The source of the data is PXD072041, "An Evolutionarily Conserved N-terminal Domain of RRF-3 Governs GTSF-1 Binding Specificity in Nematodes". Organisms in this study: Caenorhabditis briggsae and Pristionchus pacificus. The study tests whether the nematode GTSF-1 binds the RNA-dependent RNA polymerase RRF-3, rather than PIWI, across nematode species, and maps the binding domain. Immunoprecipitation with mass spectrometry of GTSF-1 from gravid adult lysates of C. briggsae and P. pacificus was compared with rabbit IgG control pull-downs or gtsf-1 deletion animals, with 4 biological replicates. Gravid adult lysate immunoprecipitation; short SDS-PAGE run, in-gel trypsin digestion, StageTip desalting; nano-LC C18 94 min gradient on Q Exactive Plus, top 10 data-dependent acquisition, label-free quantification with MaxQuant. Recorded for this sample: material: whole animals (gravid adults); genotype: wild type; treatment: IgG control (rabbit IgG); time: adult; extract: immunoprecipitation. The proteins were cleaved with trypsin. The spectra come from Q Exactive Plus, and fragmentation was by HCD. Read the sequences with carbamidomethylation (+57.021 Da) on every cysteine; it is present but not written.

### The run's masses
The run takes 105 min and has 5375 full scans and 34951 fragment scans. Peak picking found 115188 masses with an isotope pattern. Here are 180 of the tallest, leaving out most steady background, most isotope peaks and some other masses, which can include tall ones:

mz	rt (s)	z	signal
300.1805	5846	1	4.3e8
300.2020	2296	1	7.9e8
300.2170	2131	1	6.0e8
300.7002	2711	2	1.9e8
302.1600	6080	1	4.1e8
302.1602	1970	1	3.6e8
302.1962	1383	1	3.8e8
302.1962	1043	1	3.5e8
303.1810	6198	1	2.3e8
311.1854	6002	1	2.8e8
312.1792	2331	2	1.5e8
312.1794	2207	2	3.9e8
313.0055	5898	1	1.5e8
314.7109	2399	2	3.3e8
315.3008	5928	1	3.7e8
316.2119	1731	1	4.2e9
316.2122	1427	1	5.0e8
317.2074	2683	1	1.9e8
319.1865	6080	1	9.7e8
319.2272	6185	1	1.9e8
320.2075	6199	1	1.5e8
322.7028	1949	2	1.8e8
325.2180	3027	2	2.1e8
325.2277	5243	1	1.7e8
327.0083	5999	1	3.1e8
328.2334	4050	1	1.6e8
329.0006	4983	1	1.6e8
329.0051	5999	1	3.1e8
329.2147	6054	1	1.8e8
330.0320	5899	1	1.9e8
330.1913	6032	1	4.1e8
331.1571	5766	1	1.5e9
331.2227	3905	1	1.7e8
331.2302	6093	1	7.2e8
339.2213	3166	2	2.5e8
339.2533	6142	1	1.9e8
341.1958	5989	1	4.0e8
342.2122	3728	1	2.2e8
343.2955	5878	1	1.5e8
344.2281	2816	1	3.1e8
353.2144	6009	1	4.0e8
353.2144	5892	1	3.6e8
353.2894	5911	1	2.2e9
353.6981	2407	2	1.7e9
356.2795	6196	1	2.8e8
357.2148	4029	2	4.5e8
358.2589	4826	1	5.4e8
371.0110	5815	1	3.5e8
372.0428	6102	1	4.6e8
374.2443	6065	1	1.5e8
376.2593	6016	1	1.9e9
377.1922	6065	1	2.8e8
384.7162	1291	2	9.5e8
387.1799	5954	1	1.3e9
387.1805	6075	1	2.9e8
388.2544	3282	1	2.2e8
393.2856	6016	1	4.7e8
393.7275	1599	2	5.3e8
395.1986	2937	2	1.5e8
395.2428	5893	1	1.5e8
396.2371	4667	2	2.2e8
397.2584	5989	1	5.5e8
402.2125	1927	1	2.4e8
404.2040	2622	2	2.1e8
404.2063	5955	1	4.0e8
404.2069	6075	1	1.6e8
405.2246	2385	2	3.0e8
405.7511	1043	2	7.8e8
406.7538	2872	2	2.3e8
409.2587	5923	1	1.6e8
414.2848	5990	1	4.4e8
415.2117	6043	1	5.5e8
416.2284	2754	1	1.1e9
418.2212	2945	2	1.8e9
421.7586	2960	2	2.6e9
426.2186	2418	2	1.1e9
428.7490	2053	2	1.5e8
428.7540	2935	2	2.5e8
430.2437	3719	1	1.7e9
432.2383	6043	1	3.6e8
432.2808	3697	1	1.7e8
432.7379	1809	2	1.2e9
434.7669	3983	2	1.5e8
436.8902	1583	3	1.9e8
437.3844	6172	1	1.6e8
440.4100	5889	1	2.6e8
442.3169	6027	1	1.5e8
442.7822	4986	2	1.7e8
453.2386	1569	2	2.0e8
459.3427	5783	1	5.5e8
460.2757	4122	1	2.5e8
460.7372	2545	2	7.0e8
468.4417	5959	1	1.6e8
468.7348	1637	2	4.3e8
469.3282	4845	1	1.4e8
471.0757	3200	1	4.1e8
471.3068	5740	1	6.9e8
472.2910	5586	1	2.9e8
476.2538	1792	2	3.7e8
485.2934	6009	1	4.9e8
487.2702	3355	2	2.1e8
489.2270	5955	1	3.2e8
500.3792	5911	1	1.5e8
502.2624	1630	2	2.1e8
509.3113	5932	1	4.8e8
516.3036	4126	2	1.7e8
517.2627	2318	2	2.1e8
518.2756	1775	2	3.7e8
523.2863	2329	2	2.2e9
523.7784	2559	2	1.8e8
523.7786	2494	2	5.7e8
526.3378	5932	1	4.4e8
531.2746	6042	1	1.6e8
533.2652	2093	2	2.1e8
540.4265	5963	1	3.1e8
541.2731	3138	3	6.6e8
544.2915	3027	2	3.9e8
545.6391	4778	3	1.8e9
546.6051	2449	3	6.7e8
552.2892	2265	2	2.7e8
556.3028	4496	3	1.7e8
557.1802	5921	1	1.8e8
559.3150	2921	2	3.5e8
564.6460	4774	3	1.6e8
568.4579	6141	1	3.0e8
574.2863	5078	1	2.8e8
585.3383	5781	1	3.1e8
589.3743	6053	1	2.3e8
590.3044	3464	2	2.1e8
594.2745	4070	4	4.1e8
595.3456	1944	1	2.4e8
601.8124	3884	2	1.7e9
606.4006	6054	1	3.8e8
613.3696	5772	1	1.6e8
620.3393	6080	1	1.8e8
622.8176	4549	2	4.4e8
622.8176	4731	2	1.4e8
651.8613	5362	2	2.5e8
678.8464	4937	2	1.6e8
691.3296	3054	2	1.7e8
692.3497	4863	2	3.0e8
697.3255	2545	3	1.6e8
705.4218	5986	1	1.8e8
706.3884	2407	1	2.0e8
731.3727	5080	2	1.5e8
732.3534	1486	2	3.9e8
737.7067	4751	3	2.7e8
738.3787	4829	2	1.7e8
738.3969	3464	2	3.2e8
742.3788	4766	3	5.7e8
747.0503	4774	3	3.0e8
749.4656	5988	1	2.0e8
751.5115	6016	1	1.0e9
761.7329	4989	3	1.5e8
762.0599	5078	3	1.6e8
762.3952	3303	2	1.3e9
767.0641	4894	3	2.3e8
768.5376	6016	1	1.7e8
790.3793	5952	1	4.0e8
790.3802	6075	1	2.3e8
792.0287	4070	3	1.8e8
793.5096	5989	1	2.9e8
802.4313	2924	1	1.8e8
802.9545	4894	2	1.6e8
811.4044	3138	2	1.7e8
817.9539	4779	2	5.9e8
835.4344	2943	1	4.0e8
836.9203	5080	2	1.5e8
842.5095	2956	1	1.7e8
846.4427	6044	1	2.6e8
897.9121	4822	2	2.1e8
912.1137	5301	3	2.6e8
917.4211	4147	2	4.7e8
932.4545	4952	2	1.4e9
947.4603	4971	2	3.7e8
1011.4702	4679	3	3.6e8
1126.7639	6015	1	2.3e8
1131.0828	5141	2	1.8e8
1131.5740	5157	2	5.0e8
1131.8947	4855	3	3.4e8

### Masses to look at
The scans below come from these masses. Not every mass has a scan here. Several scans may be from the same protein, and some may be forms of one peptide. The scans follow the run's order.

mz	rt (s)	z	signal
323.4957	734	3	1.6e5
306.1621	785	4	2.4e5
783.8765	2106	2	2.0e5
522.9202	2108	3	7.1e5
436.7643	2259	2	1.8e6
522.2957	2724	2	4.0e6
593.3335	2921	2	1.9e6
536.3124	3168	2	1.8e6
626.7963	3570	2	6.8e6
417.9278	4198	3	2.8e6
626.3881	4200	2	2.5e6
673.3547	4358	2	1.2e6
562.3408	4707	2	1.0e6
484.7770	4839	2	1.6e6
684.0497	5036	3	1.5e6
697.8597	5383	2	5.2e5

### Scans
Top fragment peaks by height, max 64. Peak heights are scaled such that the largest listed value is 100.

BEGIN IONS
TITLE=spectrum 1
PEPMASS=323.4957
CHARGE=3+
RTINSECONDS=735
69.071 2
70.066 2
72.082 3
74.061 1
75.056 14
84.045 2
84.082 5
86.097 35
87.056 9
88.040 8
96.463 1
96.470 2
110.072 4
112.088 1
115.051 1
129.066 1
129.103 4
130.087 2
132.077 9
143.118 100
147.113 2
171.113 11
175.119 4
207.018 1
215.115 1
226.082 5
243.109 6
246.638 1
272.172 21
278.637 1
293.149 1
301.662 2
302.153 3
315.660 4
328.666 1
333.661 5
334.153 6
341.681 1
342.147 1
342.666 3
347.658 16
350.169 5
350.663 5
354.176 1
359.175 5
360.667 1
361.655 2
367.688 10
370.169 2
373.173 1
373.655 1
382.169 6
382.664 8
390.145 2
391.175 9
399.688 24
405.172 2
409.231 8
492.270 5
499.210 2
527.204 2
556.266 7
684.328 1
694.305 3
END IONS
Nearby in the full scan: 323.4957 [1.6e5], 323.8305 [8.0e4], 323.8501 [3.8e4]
Peak annotations:
143.118,a2
86.097,immonium L/I
399.688,y6 2+
272.172,y2
171.113,b2
367.688,y6-CH4SO 2+
87.056,immonium N
391.175,y6-NH3 2+
409.231,y3
556.266,y4
243.109,internal NQ
334.153,y5-NH3 2+
492.270,y4-CH4SO
110.072,immonium H
175.119,y1
342.666,y5 2+
70.066,immonium P
527.204,internal NQM(+15.99)H
84.045,immonium Q-NH3
390.145,internal NQM(+15.99)
246.638,y4-CH4SO 2+
684.328,y5
112.088,immonium R-NH3
278.637,y4 2+
215.115,internal NQ-CO
Top hit: GINQM(+15.99)HPR 0.99
Protein: Large ribosomal subunit protein uL30 (WBGene00094465, A0A2A6BUE6, Pristionchus pacificus)

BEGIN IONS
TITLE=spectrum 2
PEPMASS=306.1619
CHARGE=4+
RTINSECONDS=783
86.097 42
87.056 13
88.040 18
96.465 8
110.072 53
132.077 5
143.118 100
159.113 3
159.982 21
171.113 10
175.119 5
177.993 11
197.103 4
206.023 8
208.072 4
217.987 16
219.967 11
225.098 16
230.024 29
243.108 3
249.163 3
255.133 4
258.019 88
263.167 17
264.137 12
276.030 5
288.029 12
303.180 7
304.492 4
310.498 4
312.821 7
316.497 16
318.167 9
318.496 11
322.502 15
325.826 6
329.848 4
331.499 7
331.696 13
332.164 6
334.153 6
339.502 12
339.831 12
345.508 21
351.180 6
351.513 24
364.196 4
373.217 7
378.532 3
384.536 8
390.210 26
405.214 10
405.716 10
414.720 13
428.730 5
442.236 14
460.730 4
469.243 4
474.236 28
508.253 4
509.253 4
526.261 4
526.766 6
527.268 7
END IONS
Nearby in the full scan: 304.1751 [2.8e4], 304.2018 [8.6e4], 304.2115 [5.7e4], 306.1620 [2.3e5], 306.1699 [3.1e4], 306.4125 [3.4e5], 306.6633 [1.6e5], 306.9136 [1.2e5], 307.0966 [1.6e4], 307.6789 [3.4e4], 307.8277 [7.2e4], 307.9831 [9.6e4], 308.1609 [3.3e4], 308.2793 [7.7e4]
Relative to scan 1, the neutral mass is about 253.15 Da heavier. Recurring here: that scan's b2 and y1. Moved by the same mass, divided by the ion's charge: scan 1's y4 2+ to 405.214 (y6 2+ here), y5 2+ to 469.243 (y7 2+ here), y6 2+ to 526.261 (y8 2+ here).
Peak annotations:
143.118,a2
110.072,immonium H
86.097,immonium L/I
263.167,y4 2+
331.696,y5 2+
87.056,immonium N
405.716,y6 2+ 13C
171.113,b2
405.214,y6 2+
373.217,y6-CH4SO 2+
351.180,y8 3+
526.766,y8 2+ 13C
175.119,y1
526.261,y8 2+
469.243,y7 2+
460.730,y7-NH3 2+
Top hit: GINQM(+15.99)HPRPR 0.70; alternatively other 0.30
Protein: Large ribosomal subunit protein uL30 (WBGene00094465, A0A2A6BUE6, Pristionchus pacificus), if the peptide is right

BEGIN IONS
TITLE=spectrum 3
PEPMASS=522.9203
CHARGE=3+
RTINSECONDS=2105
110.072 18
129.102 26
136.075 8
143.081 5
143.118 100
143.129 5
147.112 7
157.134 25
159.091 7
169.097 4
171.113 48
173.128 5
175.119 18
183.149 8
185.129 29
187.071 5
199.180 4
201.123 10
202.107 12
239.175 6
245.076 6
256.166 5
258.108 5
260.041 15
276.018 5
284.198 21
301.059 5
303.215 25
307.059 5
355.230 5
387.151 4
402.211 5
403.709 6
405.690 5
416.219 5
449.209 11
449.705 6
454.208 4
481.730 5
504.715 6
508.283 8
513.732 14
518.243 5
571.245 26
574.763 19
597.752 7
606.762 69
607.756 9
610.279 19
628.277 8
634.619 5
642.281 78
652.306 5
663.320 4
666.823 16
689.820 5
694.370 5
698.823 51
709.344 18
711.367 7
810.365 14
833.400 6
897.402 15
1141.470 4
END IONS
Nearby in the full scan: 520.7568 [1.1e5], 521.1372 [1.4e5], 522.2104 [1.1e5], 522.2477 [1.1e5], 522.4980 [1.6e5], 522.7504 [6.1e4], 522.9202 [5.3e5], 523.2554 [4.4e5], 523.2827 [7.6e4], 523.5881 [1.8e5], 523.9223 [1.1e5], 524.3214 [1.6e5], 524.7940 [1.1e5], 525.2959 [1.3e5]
Peak annotations:
143.118,a2
642.281,y12 2+
606.762,y11 2+
698.823,y13 2+
171.113,b2
185.129,internal LA
571.245,y10 2+
157.134,internal LA-CO
303.215,y2
284.198,b3
610.279,y12-CH4SO 2+
574.763,y11-CH4SO 2+
175.119,y1
666.823,y13-CH4SO 2+
897.402,y8
513.732,y9 2+
810.365,y7
449.209,y8 2+
597.752,y11-H2O 2+
245.076,internal DE
405.690,y7 2+
652.306,y5
258.108,internal AAD
143.081,internal AA
355.230,b4
187.071,internal AD
689.820,y13-H2O 2+
256.166,internal LAA
481.730,y9-CH4SO 2+
1141.470,y10
387.151,internal AADE
Top hit: GILAADESTGSM(+15.99)DKR 0.99
Protein: Fructose-bisphosphate aldolase (WBGene00092066, A0A2A6BRI5, Pristionchus pacificus)

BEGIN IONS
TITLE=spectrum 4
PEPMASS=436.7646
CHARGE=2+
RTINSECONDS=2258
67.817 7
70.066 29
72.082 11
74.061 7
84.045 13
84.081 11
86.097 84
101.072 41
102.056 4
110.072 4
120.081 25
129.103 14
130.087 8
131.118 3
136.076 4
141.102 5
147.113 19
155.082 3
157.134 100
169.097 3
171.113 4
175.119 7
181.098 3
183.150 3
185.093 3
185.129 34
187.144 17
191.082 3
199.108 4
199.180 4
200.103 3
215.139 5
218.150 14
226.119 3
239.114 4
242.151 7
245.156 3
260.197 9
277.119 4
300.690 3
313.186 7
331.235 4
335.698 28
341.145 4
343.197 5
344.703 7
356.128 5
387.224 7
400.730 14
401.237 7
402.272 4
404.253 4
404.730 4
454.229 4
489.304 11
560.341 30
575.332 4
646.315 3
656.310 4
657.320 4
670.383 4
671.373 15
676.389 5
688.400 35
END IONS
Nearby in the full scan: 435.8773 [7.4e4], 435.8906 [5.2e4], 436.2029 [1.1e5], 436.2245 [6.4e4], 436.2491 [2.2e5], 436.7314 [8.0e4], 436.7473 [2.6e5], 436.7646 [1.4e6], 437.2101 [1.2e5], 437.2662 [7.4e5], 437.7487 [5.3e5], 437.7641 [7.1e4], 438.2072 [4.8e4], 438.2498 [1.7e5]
Peak annotations:
157.134,a2
86.097,immonium L/I
101.072,immonium Q
688.400,y7
185.129,b2
560.341,y6
335.698,y7-H2O 2+
147.113,y1
671.373,y7-NH3
129.103,y1-H2O
218.150,y2
84.045,immonium Q-NH3
489.304,y5
84.081,immonium K-NH3
130.087,y1-NH3
242.151,internal LQ
344.703,y7 2+
313.186,b3
343.197,internal ASAL
331.235,y3
402.272,y4
454.229,b5-NH3
670.383,y7-H2O
200.103,internal QA
245.156,y5 2+
Top hit: ALQASALAK 0.99
Protein: Fructose-bisphosphate aldolase (WBGene00092066, A0A2A6BRI5, Pristionchus pacificus)

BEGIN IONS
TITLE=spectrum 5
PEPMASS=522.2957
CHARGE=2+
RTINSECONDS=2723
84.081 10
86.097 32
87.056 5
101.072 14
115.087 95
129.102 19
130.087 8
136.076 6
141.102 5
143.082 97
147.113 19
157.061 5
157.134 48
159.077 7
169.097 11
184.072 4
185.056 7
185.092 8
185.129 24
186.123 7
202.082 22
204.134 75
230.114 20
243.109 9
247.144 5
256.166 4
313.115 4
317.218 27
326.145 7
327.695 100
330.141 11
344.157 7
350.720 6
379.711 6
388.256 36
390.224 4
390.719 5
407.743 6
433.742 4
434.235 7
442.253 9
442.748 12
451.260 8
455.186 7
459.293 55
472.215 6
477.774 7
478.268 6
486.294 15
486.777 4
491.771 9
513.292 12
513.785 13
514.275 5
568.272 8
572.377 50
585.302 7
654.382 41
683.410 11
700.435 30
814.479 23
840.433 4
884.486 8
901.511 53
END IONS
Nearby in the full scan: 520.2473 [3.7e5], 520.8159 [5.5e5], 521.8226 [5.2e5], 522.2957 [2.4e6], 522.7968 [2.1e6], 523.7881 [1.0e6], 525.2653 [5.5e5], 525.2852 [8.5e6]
Peak annotations:
143.082,b2
115.087,a2
204.134,y2
459.293,y5
901.511,y9
572.377,y6
157.134,internal LA-CO
388.256,y4
86.097,immonium L/I
700.435,y7
317.218,y3
185.129,internal LA
814.479,y8
202.082,internal SN
230.114,b3
129.102,y1-H2O
147.113,y1
101.072,immonium Q
513.785,precursor-NH3 2+
442.748,y9-NH3 2+
513.292,precursor-H2O 2+
683.410,y7-NH3
330.141,internal SNQ
84.081,immonium K-NH3
442.253,y9-H2O 2+
243.109,internal NQ
884.486,y9-NH3
451.260,y9 2+
130.087,y1-NH3
568.272,b6-NH3
159.077,internal AS
186.123,y2-H2O
585.302,b6
477.774,y10-H2O 2+
326.145,b4-H2O
455.186,b5-NH3
344.157,b4
478.268,y10-NH3 2+
407.743,y8 2+
350.720,y7 2+
472.215,b5
87.056,immonium N
486.777,y10 2+
184.072,internal SN-H2O
256.166,internal LAA
Top hit: AASNQLAALGK 0.99
Protein: Fructose-bisphosphate aldolase (WBGene00092066, A0A2A6BRI5, Pristionchus pacificus)

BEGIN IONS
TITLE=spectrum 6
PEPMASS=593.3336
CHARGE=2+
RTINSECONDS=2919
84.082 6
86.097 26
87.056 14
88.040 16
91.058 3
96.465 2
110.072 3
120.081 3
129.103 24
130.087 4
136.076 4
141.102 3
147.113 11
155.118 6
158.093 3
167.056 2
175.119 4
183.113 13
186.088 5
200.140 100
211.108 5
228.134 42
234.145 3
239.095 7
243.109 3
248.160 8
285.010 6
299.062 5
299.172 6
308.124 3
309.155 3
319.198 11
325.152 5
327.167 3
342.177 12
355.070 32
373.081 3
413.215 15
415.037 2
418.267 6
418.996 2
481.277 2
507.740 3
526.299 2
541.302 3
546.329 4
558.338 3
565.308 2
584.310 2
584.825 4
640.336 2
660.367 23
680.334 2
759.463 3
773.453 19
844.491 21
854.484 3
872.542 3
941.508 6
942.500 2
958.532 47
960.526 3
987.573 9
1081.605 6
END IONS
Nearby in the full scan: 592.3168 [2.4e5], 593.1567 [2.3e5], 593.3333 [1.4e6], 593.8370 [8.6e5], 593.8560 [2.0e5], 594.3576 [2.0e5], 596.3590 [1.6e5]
Peak annotations:
200.140,a2
958.532,y9
228.134,b2
86.097,immonium L/I
129.103,y1-H2O
660.367,y6
844.491,y8
773.453,y7
413.215,b4
87.056,a1
342.177,b3
147.113,y1
319.198,y3
248.160,y2
941.508,y9-NH3
84.082,immonium K-NH3
418.267,y4
299.172,internal LNA
325.152,b3-NH3
186.088,internal NA
211.108,b2-NH3
130.087,y1-NH3
584.825,precursor-NH3 2+
546.329,y5
158.093,internal NA-CO
243.109,internal NQ
640.336,b6
526.299,b5
Top hit: NLNAINQVATK 0.99
Protein: Fructose-bisphosphate aldolase (WBGene00092066, A0A2A6BRI5, Pristionchus pacificus)

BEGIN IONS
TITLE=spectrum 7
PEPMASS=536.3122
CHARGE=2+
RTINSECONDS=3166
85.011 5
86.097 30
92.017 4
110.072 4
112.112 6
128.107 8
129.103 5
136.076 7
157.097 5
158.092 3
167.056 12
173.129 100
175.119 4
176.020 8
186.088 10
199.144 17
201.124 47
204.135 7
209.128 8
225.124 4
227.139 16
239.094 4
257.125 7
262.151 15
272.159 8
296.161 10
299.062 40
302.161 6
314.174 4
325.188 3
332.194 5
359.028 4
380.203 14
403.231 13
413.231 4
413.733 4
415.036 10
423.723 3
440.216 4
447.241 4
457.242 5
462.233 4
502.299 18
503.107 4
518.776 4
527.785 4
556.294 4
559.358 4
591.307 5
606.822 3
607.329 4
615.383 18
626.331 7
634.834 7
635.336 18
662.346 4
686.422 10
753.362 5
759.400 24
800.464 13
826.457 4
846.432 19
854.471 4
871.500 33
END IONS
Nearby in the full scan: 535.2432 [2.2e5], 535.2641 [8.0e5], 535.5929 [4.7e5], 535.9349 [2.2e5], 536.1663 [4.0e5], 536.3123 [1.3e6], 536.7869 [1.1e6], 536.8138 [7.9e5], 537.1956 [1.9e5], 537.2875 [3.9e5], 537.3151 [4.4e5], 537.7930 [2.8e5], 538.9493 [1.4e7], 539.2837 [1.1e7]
Peak annotations:
173.129,a2
201.124,b2
871.500,y9
86.097,immonium L/I
502.299,y5
615.383,y6
403.231,y4
800.464,y8
686.422,y7
186.088,internal AN
272.159,b3
257.125,internal ANA
204.135,y2
129.103,y1-H2O
332.194,y3
457.242,b5
854.471,y9-NH3
440.216,b5-NH3
158.092,internal AN-CO
Top hit: SIANAIVAQGK 0.99
Protein: Fructose-bisphosphate aldolase (WBGene00092066, A0A2A6BRI5, Pristionchus pacificus)

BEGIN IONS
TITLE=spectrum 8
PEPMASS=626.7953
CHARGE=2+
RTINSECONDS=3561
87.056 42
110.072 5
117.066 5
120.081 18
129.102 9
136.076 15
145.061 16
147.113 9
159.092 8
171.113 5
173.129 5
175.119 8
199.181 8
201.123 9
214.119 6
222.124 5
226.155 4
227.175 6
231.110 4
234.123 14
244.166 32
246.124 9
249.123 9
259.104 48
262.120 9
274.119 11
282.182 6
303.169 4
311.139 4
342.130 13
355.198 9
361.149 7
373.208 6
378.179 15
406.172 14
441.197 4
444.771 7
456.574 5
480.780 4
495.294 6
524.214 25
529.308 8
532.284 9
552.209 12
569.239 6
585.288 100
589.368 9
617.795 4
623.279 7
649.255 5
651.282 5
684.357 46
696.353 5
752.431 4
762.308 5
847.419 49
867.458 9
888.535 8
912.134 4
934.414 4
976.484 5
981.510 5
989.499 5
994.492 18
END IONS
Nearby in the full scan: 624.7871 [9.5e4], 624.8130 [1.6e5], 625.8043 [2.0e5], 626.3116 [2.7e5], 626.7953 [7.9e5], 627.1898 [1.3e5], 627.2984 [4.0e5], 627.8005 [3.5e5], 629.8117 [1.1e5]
Peak annotations:
585.288,y5
847.419,y7
259.104,b3
684.357,y6
87.056,immonium N
244.166,y2
994.492,y8
120.081,immonium F
145.061,b2
136.076,immonium Y
378.179,a4
406.172,b4
234.123,internal NF-CO
342.130,internal PDE
552.209,b5-NH3
129.102,y1-H2O
262.120,internal NF
355.198,y3-H2O
147.113,y1
373.208,y3
569.239,b5
117.066,a2
651.282,b6-NH3
976.484,y8-H2O
441.197,internal VPDE
231.110,a3
226.155,y2-H2O
617.795,precursor-H2O 2+
311.139,internal FY
Top hit: SGNFYVPDEPK 0.99
Protein: Large ribosomal subunit protein uL30 (WBGene00094465, A0A2A6BUE6, Pristionchus pacificus)

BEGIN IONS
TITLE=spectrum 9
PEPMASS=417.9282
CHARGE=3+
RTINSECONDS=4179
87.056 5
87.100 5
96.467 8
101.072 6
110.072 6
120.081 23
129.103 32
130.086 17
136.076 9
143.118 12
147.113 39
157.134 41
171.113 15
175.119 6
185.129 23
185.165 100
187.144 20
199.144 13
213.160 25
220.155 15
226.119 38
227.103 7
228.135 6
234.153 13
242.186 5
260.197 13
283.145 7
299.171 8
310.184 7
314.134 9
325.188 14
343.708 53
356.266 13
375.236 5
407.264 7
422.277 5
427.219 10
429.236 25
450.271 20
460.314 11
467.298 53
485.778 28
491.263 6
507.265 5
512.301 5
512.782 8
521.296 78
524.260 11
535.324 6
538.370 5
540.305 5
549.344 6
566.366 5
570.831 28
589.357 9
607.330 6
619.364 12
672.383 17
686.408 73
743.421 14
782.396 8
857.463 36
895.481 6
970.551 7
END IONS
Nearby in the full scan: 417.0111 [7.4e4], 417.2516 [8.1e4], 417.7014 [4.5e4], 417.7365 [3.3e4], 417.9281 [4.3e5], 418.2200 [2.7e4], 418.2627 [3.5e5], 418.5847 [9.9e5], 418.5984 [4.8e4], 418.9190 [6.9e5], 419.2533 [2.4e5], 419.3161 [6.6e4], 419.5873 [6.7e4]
Peak annotations:
686.408,y6
467.298,b4
343.708,y6 2+
147.113,y1
129.103,y1-H2O
187.144,y3 2+
450.271,b4-NH3
130.086,y1-NH3
325.188,internal PQV
234.153,b4 2+
260.197,y2
460.314,y4
427.219,internal PESI
314.134,internal PES
589.357,y5
549.344,b5-NH3
101.072,immonium Q
566.366,b5
242.186,b2
540.305,internal PESIL
538.370,a5
Top hit: KLPQVPESILK 0.99
Protein: Large ribosomal subunit protein uL30 (WBGene00094465, A0A2A6BUE6, Pristionchus pacificus)

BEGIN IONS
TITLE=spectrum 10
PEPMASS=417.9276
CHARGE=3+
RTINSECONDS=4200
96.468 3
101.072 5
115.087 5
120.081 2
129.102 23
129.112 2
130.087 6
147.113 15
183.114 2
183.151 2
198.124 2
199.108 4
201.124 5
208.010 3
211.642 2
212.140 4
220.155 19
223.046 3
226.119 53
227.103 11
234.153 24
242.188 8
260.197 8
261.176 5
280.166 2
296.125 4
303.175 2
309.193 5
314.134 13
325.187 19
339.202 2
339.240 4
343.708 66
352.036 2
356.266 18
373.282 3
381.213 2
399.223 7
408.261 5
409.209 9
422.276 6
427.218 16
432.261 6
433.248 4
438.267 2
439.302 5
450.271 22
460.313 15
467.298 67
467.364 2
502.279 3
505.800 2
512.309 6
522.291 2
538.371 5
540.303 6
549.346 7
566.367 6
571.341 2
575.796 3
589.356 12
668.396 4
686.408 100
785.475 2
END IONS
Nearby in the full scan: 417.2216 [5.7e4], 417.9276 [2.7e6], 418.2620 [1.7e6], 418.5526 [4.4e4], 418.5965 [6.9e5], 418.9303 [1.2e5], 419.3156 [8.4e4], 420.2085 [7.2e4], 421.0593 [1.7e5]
Same precursor as scan 9 and at about the same time. Shared peaks include scan 9's b4 2+, b5, y1, y2, y4, y5, y6 and y6 2+.
Peak annotations:
686.408,y6
467.298,b4
343.708,y6 2+
226.119,internal PQ
234.153,b4 2+
129.102,y1-H2O
450.271,b4-NH3
325.187,internal PQV
427.218,internal PESI
460.313,y4
147.113,y1
314.134,internal PES
589.356,y5
227.103,internal PE
260.197,y2
242.188,b2
549.346,b5-NH3
540.303,internal PESIL
130.087,y1-NH3
566.367,b5
538.371,a5
101.072,immonium Q
439.302,a4
201.124,internal SI
339.240,b3
296.125,internal PES-H2O
199.108,internal PE-CO
668.396,y6-H2O
373.282,y3
198.124,internal PQ-CO
785.475,y7
339.202,internal LPQ
571.341,y5-H2O
505.800,y9 2+
183.114,internal SI-H2O
Top hit: KLPQVPESILK 0.99
Protein: Large ribosomal subunit protein uL30 (WBGene00094465, A0A2A6BUE6, Pristionchus pacificus)

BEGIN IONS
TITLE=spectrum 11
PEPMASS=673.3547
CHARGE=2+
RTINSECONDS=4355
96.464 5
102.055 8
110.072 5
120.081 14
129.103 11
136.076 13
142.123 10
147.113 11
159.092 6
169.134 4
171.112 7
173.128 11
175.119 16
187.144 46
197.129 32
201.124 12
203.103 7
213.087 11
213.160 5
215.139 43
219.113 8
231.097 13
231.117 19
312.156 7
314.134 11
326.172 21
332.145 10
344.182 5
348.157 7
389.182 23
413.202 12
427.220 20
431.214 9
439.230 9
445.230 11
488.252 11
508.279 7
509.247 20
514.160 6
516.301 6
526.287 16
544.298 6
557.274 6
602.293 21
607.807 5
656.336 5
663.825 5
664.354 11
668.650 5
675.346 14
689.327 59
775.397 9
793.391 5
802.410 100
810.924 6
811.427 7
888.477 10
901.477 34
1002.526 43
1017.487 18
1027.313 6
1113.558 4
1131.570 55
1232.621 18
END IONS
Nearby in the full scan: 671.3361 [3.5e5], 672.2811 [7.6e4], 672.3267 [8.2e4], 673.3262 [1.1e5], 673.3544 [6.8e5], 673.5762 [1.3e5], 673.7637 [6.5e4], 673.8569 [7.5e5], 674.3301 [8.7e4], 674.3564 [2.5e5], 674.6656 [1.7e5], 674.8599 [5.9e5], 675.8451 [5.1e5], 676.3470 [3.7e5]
Peak annotations:
802.410,y6
689.327,y5
1131.570,y9
187.144,a2
215.139,b2
1002.526,y8
901.477,y7
197.129,b2-H2O
326.172,b3-H2O
602.293,y4
427.220,b4-H2O
1232.621,y10
526.287,b5-H2O
175.119,y1
136.076,immonium Y
231.097,internal TE
201.124,internal TV
314.134,internal TET-H2O
213.087,internal TE-H2O
445.230,b4
664.354,precursor-H2O 2+
173.128,internal TV-CO
332.145,internal TET
439.230,y3
431.214,internal TETV
102.055,immonium E
203.103,internal TE-CO
544.298,b5
516.301,a5
344.182,b3
213.160,internal VL
607.807,y10-H2O 2+
1113.558,y9-H2O
Top hit: ITETVLSYTYR 0.99
Protein: Fructose-bisphosphate aldolase (WBGene00092066, A0A2A6BRI5, Pristionchus pacificus)

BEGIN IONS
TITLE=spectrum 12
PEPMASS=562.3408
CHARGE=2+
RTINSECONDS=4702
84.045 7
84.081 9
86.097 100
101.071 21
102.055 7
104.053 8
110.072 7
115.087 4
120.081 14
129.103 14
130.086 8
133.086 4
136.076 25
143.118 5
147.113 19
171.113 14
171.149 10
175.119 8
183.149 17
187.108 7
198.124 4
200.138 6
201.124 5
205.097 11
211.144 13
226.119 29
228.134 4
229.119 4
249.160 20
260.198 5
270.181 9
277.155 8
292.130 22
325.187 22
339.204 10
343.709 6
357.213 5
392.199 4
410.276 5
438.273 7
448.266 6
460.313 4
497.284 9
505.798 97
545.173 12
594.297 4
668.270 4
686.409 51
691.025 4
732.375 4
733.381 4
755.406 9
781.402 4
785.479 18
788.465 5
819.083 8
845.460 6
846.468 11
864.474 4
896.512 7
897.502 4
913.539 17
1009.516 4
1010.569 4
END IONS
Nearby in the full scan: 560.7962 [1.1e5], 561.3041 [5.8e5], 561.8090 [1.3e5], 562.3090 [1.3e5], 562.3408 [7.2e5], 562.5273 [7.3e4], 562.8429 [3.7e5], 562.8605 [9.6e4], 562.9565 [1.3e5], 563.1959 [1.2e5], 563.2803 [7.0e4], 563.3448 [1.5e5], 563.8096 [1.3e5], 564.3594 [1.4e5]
Compared with scan 10, the neutral mass is about 128.09 Da lighter. Recurring here: that scan's y1, y2, y4, y6, y6 2+, y7 and y9 2+. Shifted by that mass: scan 10's b3 to 211.144 (b2 here), b4 to 339.204 (b3 here), b5 to 438.273 (b4 here).
Peak annotations:
86.097,immonium L/I
505.798,y9 2+
686.409,y6
226.119,internal PQ
325.187,internal PQV
101.071,immonium Q
147.113,y1
785.479,y7
183.149,a2
913.539,y8
129.103,y1-H2O
211.144,b2
846.468,b8-H2O
339.204,b3
84.081,immonium K-NH3
497.284,y9-NH3 2+
130.086,y1-NH3
438.273,b4
102.055,immonium E
896.512,y8-NH3
84.045,immonium E-H2O
200.138,internal QV-CO
448.266,y8-H2O 2+
343.709,y6 2+
260.198,y2
410.276,a4
201.124,internal SI
864.474,b8
733.381,b7-H2O
228.134,internal QV
198.124,internal PQ-CO
460.313,y4
Top hit: LPQVPESILK 0.99
Protein: Large ribosomal subunit protein uL30 (WBGene00094465, A0A2A6BUE6, Pristionchus pacificus)

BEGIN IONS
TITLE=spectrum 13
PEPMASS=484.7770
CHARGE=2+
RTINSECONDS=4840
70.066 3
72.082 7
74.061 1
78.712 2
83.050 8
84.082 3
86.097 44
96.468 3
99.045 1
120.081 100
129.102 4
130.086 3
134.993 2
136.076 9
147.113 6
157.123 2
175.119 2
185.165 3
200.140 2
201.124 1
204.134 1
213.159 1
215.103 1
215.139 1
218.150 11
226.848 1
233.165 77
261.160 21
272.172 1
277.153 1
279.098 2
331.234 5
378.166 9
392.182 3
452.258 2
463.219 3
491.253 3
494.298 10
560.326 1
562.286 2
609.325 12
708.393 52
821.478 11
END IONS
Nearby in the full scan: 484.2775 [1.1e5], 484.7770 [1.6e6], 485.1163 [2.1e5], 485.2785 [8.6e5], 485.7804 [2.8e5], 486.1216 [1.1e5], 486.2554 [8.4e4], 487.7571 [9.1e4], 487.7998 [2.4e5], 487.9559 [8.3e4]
Peak annotations:
120.081,immonium F
233.165,a2
708.393,y6
86.097,immonium L/I
261.160,b2
609.325,y5
821.478,y7
218.150,y2
494.298,y4
378.166,internal VDY
136.076,immonium Y
72.082,immonium V
147.113,y1
331.234,y3
129.102,y1-H2O
392.182,internal DYL
491.253,internal LVDY
84.082,immonium K-NH3
130.086,y1-NH3
185.165,internal LV-CO
463.219,internal DYLA
279.098,internal DY
200.140,y2-H2O
277.153,internal YL
213.159,internal LV
201.124,y2-NH3
215.103,internal VD
Top hit: FLVDYLAK 0.99
Protein: NADH:ubiquinone reductase (H(+)-translocating) (ND5, B1PE44, Caenorhabditis briggsae)

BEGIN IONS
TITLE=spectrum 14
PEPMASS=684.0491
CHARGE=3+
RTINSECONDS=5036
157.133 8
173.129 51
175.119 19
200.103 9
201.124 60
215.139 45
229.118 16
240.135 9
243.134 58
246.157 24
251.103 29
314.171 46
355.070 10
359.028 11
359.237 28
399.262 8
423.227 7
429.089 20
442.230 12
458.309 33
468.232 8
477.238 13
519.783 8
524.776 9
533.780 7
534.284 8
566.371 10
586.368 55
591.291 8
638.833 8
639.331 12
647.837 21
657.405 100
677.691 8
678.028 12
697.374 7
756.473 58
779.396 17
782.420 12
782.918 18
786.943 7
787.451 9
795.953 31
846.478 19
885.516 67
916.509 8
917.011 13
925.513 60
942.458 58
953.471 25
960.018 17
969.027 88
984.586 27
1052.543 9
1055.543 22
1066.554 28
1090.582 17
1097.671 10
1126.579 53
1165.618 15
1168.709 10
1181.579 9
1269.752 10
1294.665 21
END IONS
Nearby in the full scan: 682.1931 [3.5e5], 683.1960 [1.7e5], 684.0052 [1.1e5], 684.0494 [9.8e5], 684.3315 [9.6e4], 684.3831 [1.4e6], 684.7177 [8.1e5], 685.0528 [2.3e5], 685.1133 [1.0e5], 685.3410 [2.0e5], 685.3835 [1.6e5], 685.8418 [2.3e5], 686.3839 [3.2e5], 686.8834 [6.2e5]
Peak annotations:
657.405,y6
969.027,y19 2+
885.516,y8
925.513,y18 2+
201.124,b2
756.473,y7
586.368,y5
173.129,a2
458.309,y4
795.953,y15 2+
359.237,y3
1066.554,b11
984.586,y9
953.471,b10
246.157,y2
647.837,b13 2+
1294.665,b13
846.478,y16 2+
175.119,y1
960.018,y19-H2O 2+
229.118,internal VE
1165.618,b12
917.011,y18-H2O 2+ 13C
477.238,b10 2+
442.230,b5-H2O
1097.671,y10
1168.709,y11
1269.752,y12
240.135,b3-H2O
787.451,y15-H2O 2+ 13C
200.103,internal AQ
524.776,b11-H2O 2+
916.509,y18-H2O 2+
638.833,b13-H2O 2+
534.284,b11 2+ 13C
468.232,b10-H2O 2+
533.780,b11 2+
786.943,y15-H2O 2+
697.374,b14 2+
Top hit: ISGTTPSHTALVEVAQVLAR 0.99
Protein: Fructose-bisphosphate aldolase (WBGene00092066, A0A2A6BRI5, Pristionchus pacificus)
Apparently also in the isolation window: LEAIYNELFEK, 2+, precursor 684.86. Ions: b2 243.134, b3 314.171, y3 423.227, y6 779.396, y7 942.458, y8 1055.543, y9 1126.579

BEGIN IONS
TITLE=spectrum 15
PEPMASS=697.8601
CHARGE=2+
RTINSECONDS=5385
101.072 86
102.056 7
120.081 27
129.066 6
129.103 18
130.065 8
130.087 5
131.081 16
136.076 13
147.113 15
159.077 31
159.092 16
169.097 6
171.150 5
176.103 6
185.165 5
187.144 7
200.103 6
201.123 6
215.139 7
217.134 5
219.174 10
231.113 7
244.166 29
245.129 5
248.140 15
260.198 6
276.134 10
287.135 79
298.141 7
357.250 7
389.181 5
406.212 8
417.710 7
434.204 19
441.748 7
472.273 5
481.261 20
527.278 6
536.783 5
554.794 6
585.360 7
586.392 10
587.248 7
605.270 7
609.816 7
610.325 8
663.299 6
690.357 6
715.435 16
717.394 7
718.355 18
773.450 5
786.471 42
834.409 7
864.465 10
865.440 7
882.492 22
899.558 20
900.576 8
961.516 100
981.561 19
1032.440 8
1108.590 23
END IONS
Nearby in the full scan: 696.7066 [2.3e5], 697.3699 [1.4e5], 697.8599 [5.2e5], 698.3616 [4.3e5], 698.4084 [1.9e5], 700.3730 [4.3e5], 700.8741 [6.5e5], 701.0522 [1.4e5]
Peak annotations:
961.516,y8
101.072,immonium Q
287.135,b3
159.077,b2
244.166,y2
120.081,immonium F
1108.590,y9
481.261,y8 2+
434.204,b4
129.103,y1-H2O
718.355,internal PFSSWL
131.081,a2
159.092,immonium W
248.140,internal QF-CO
147.113,y1
864.465,y7
276.134,internal QF
406.212,a4
609.816,y10-H2O 2+
717.394,y6
357.250,y3
605.270,internal PFSSW
200.103,internal AQ
554.794,y9 2+
130.087,y1-NH3
245.129,internal FP
217.134,internal FP-CO
Top hit: SAQFPFSSWLPK 0.99
Protein: NADH:ubiquinone reductase (H(+)-translocating) (ND5, B1PE44, Caenorhabditis briggsae)

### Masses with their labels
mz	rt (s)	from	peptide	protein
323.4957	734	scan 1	GINQM(+15.99)HPR	Large ribosomal subunit protein uL30 (A0A2A6BUE6)
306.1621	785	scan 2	GINQM(+15.99)HPRPR (uncertain)	Large ribosomal subunit protein uL30 (A0A2A6BUE6), if the peptide is right
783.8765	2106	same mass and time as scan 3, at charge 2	GILAADESTGSM(+15.99)DKR	Fructose-bisphosphate aldolase (A0A2A6BRI5)
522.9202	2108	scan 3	GILAADESTGSM(+15.99)DKR	Fructose-bisphosphate aldolase (A0A2A6BRI5)
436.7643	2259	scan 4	ALQASALAK	Fructose-bisphosphate aldolase (A0A2A6BRI5)
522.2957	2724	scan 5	AASNQLAALGK	Fructose-bisphosphate aldolase (A0A2A6BRI5)
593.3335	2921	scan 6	NLNAINQVATK	Fructose-bisphosphate aldolase (A0A2A6BRI5)
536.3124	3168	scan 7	SIANAIVAQGK	Fructose-bisphosphate aldolase (A0A2A6BRI5)
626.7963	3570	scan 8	SGNFYVPDEPK	Large ribosomal subunit protein uL30 (A0A2A6BUE6)
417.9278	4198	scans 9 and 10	KLPQVPESILK	Large ribosomal subunit protein uL30 (A0A2A6BUE6)
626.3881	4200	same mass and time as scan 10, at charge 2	KLPQVPESILK	Large ribosomal subunit protein uL30 (A0A2A6BUE6)
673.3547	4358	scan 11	ITETVLSYTYR	Fructose-bisphosphate aldolase (A0A2A6BRI5)
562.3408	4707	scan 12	LPQVPESILK	Large ribosomal subunit protein uL30 (A0A2A6BUE6)
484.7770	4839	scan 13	FLVDYLAK	ND5
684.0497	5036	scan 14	ISGTTPSHTALVEVAQVLAR	Fructose-bisphosphate aldolase (A0A2A6BRI5)
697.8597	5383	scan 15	SAQFPFSSWLPK	ND5

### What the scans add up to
- Scans 1, 8, 9, 10 and 12: 4 peptides of Large ribosomal subunit protein uL30 (WBGene00094465, A0A2A6BUE6, Pristionchus pacificus). These scans cover residues 6-16, 74-84 and 93-100 of its 244 residues. Scan 2 may belong here too.
- Scans 3, 4, 5, 6, 7, 11 and 14: 7 peptides of Fructose-bisphosphate aldolase (WBGene00092066, A0A2A6BRI5, Pristionchus pacificus). These scans cover residues 18-43, 159-178, 210-220, 288-298, 310-318 and 337-347 of its 369 residues.
- Scans 13 and 15: 2 peptides of NADH:ubiquinone reductase (H(+)-translocating) (ND5, B1PE44, Caenorhabditis briggsae). These scans cover residues 178-189 and 463-470 of its 527 residues.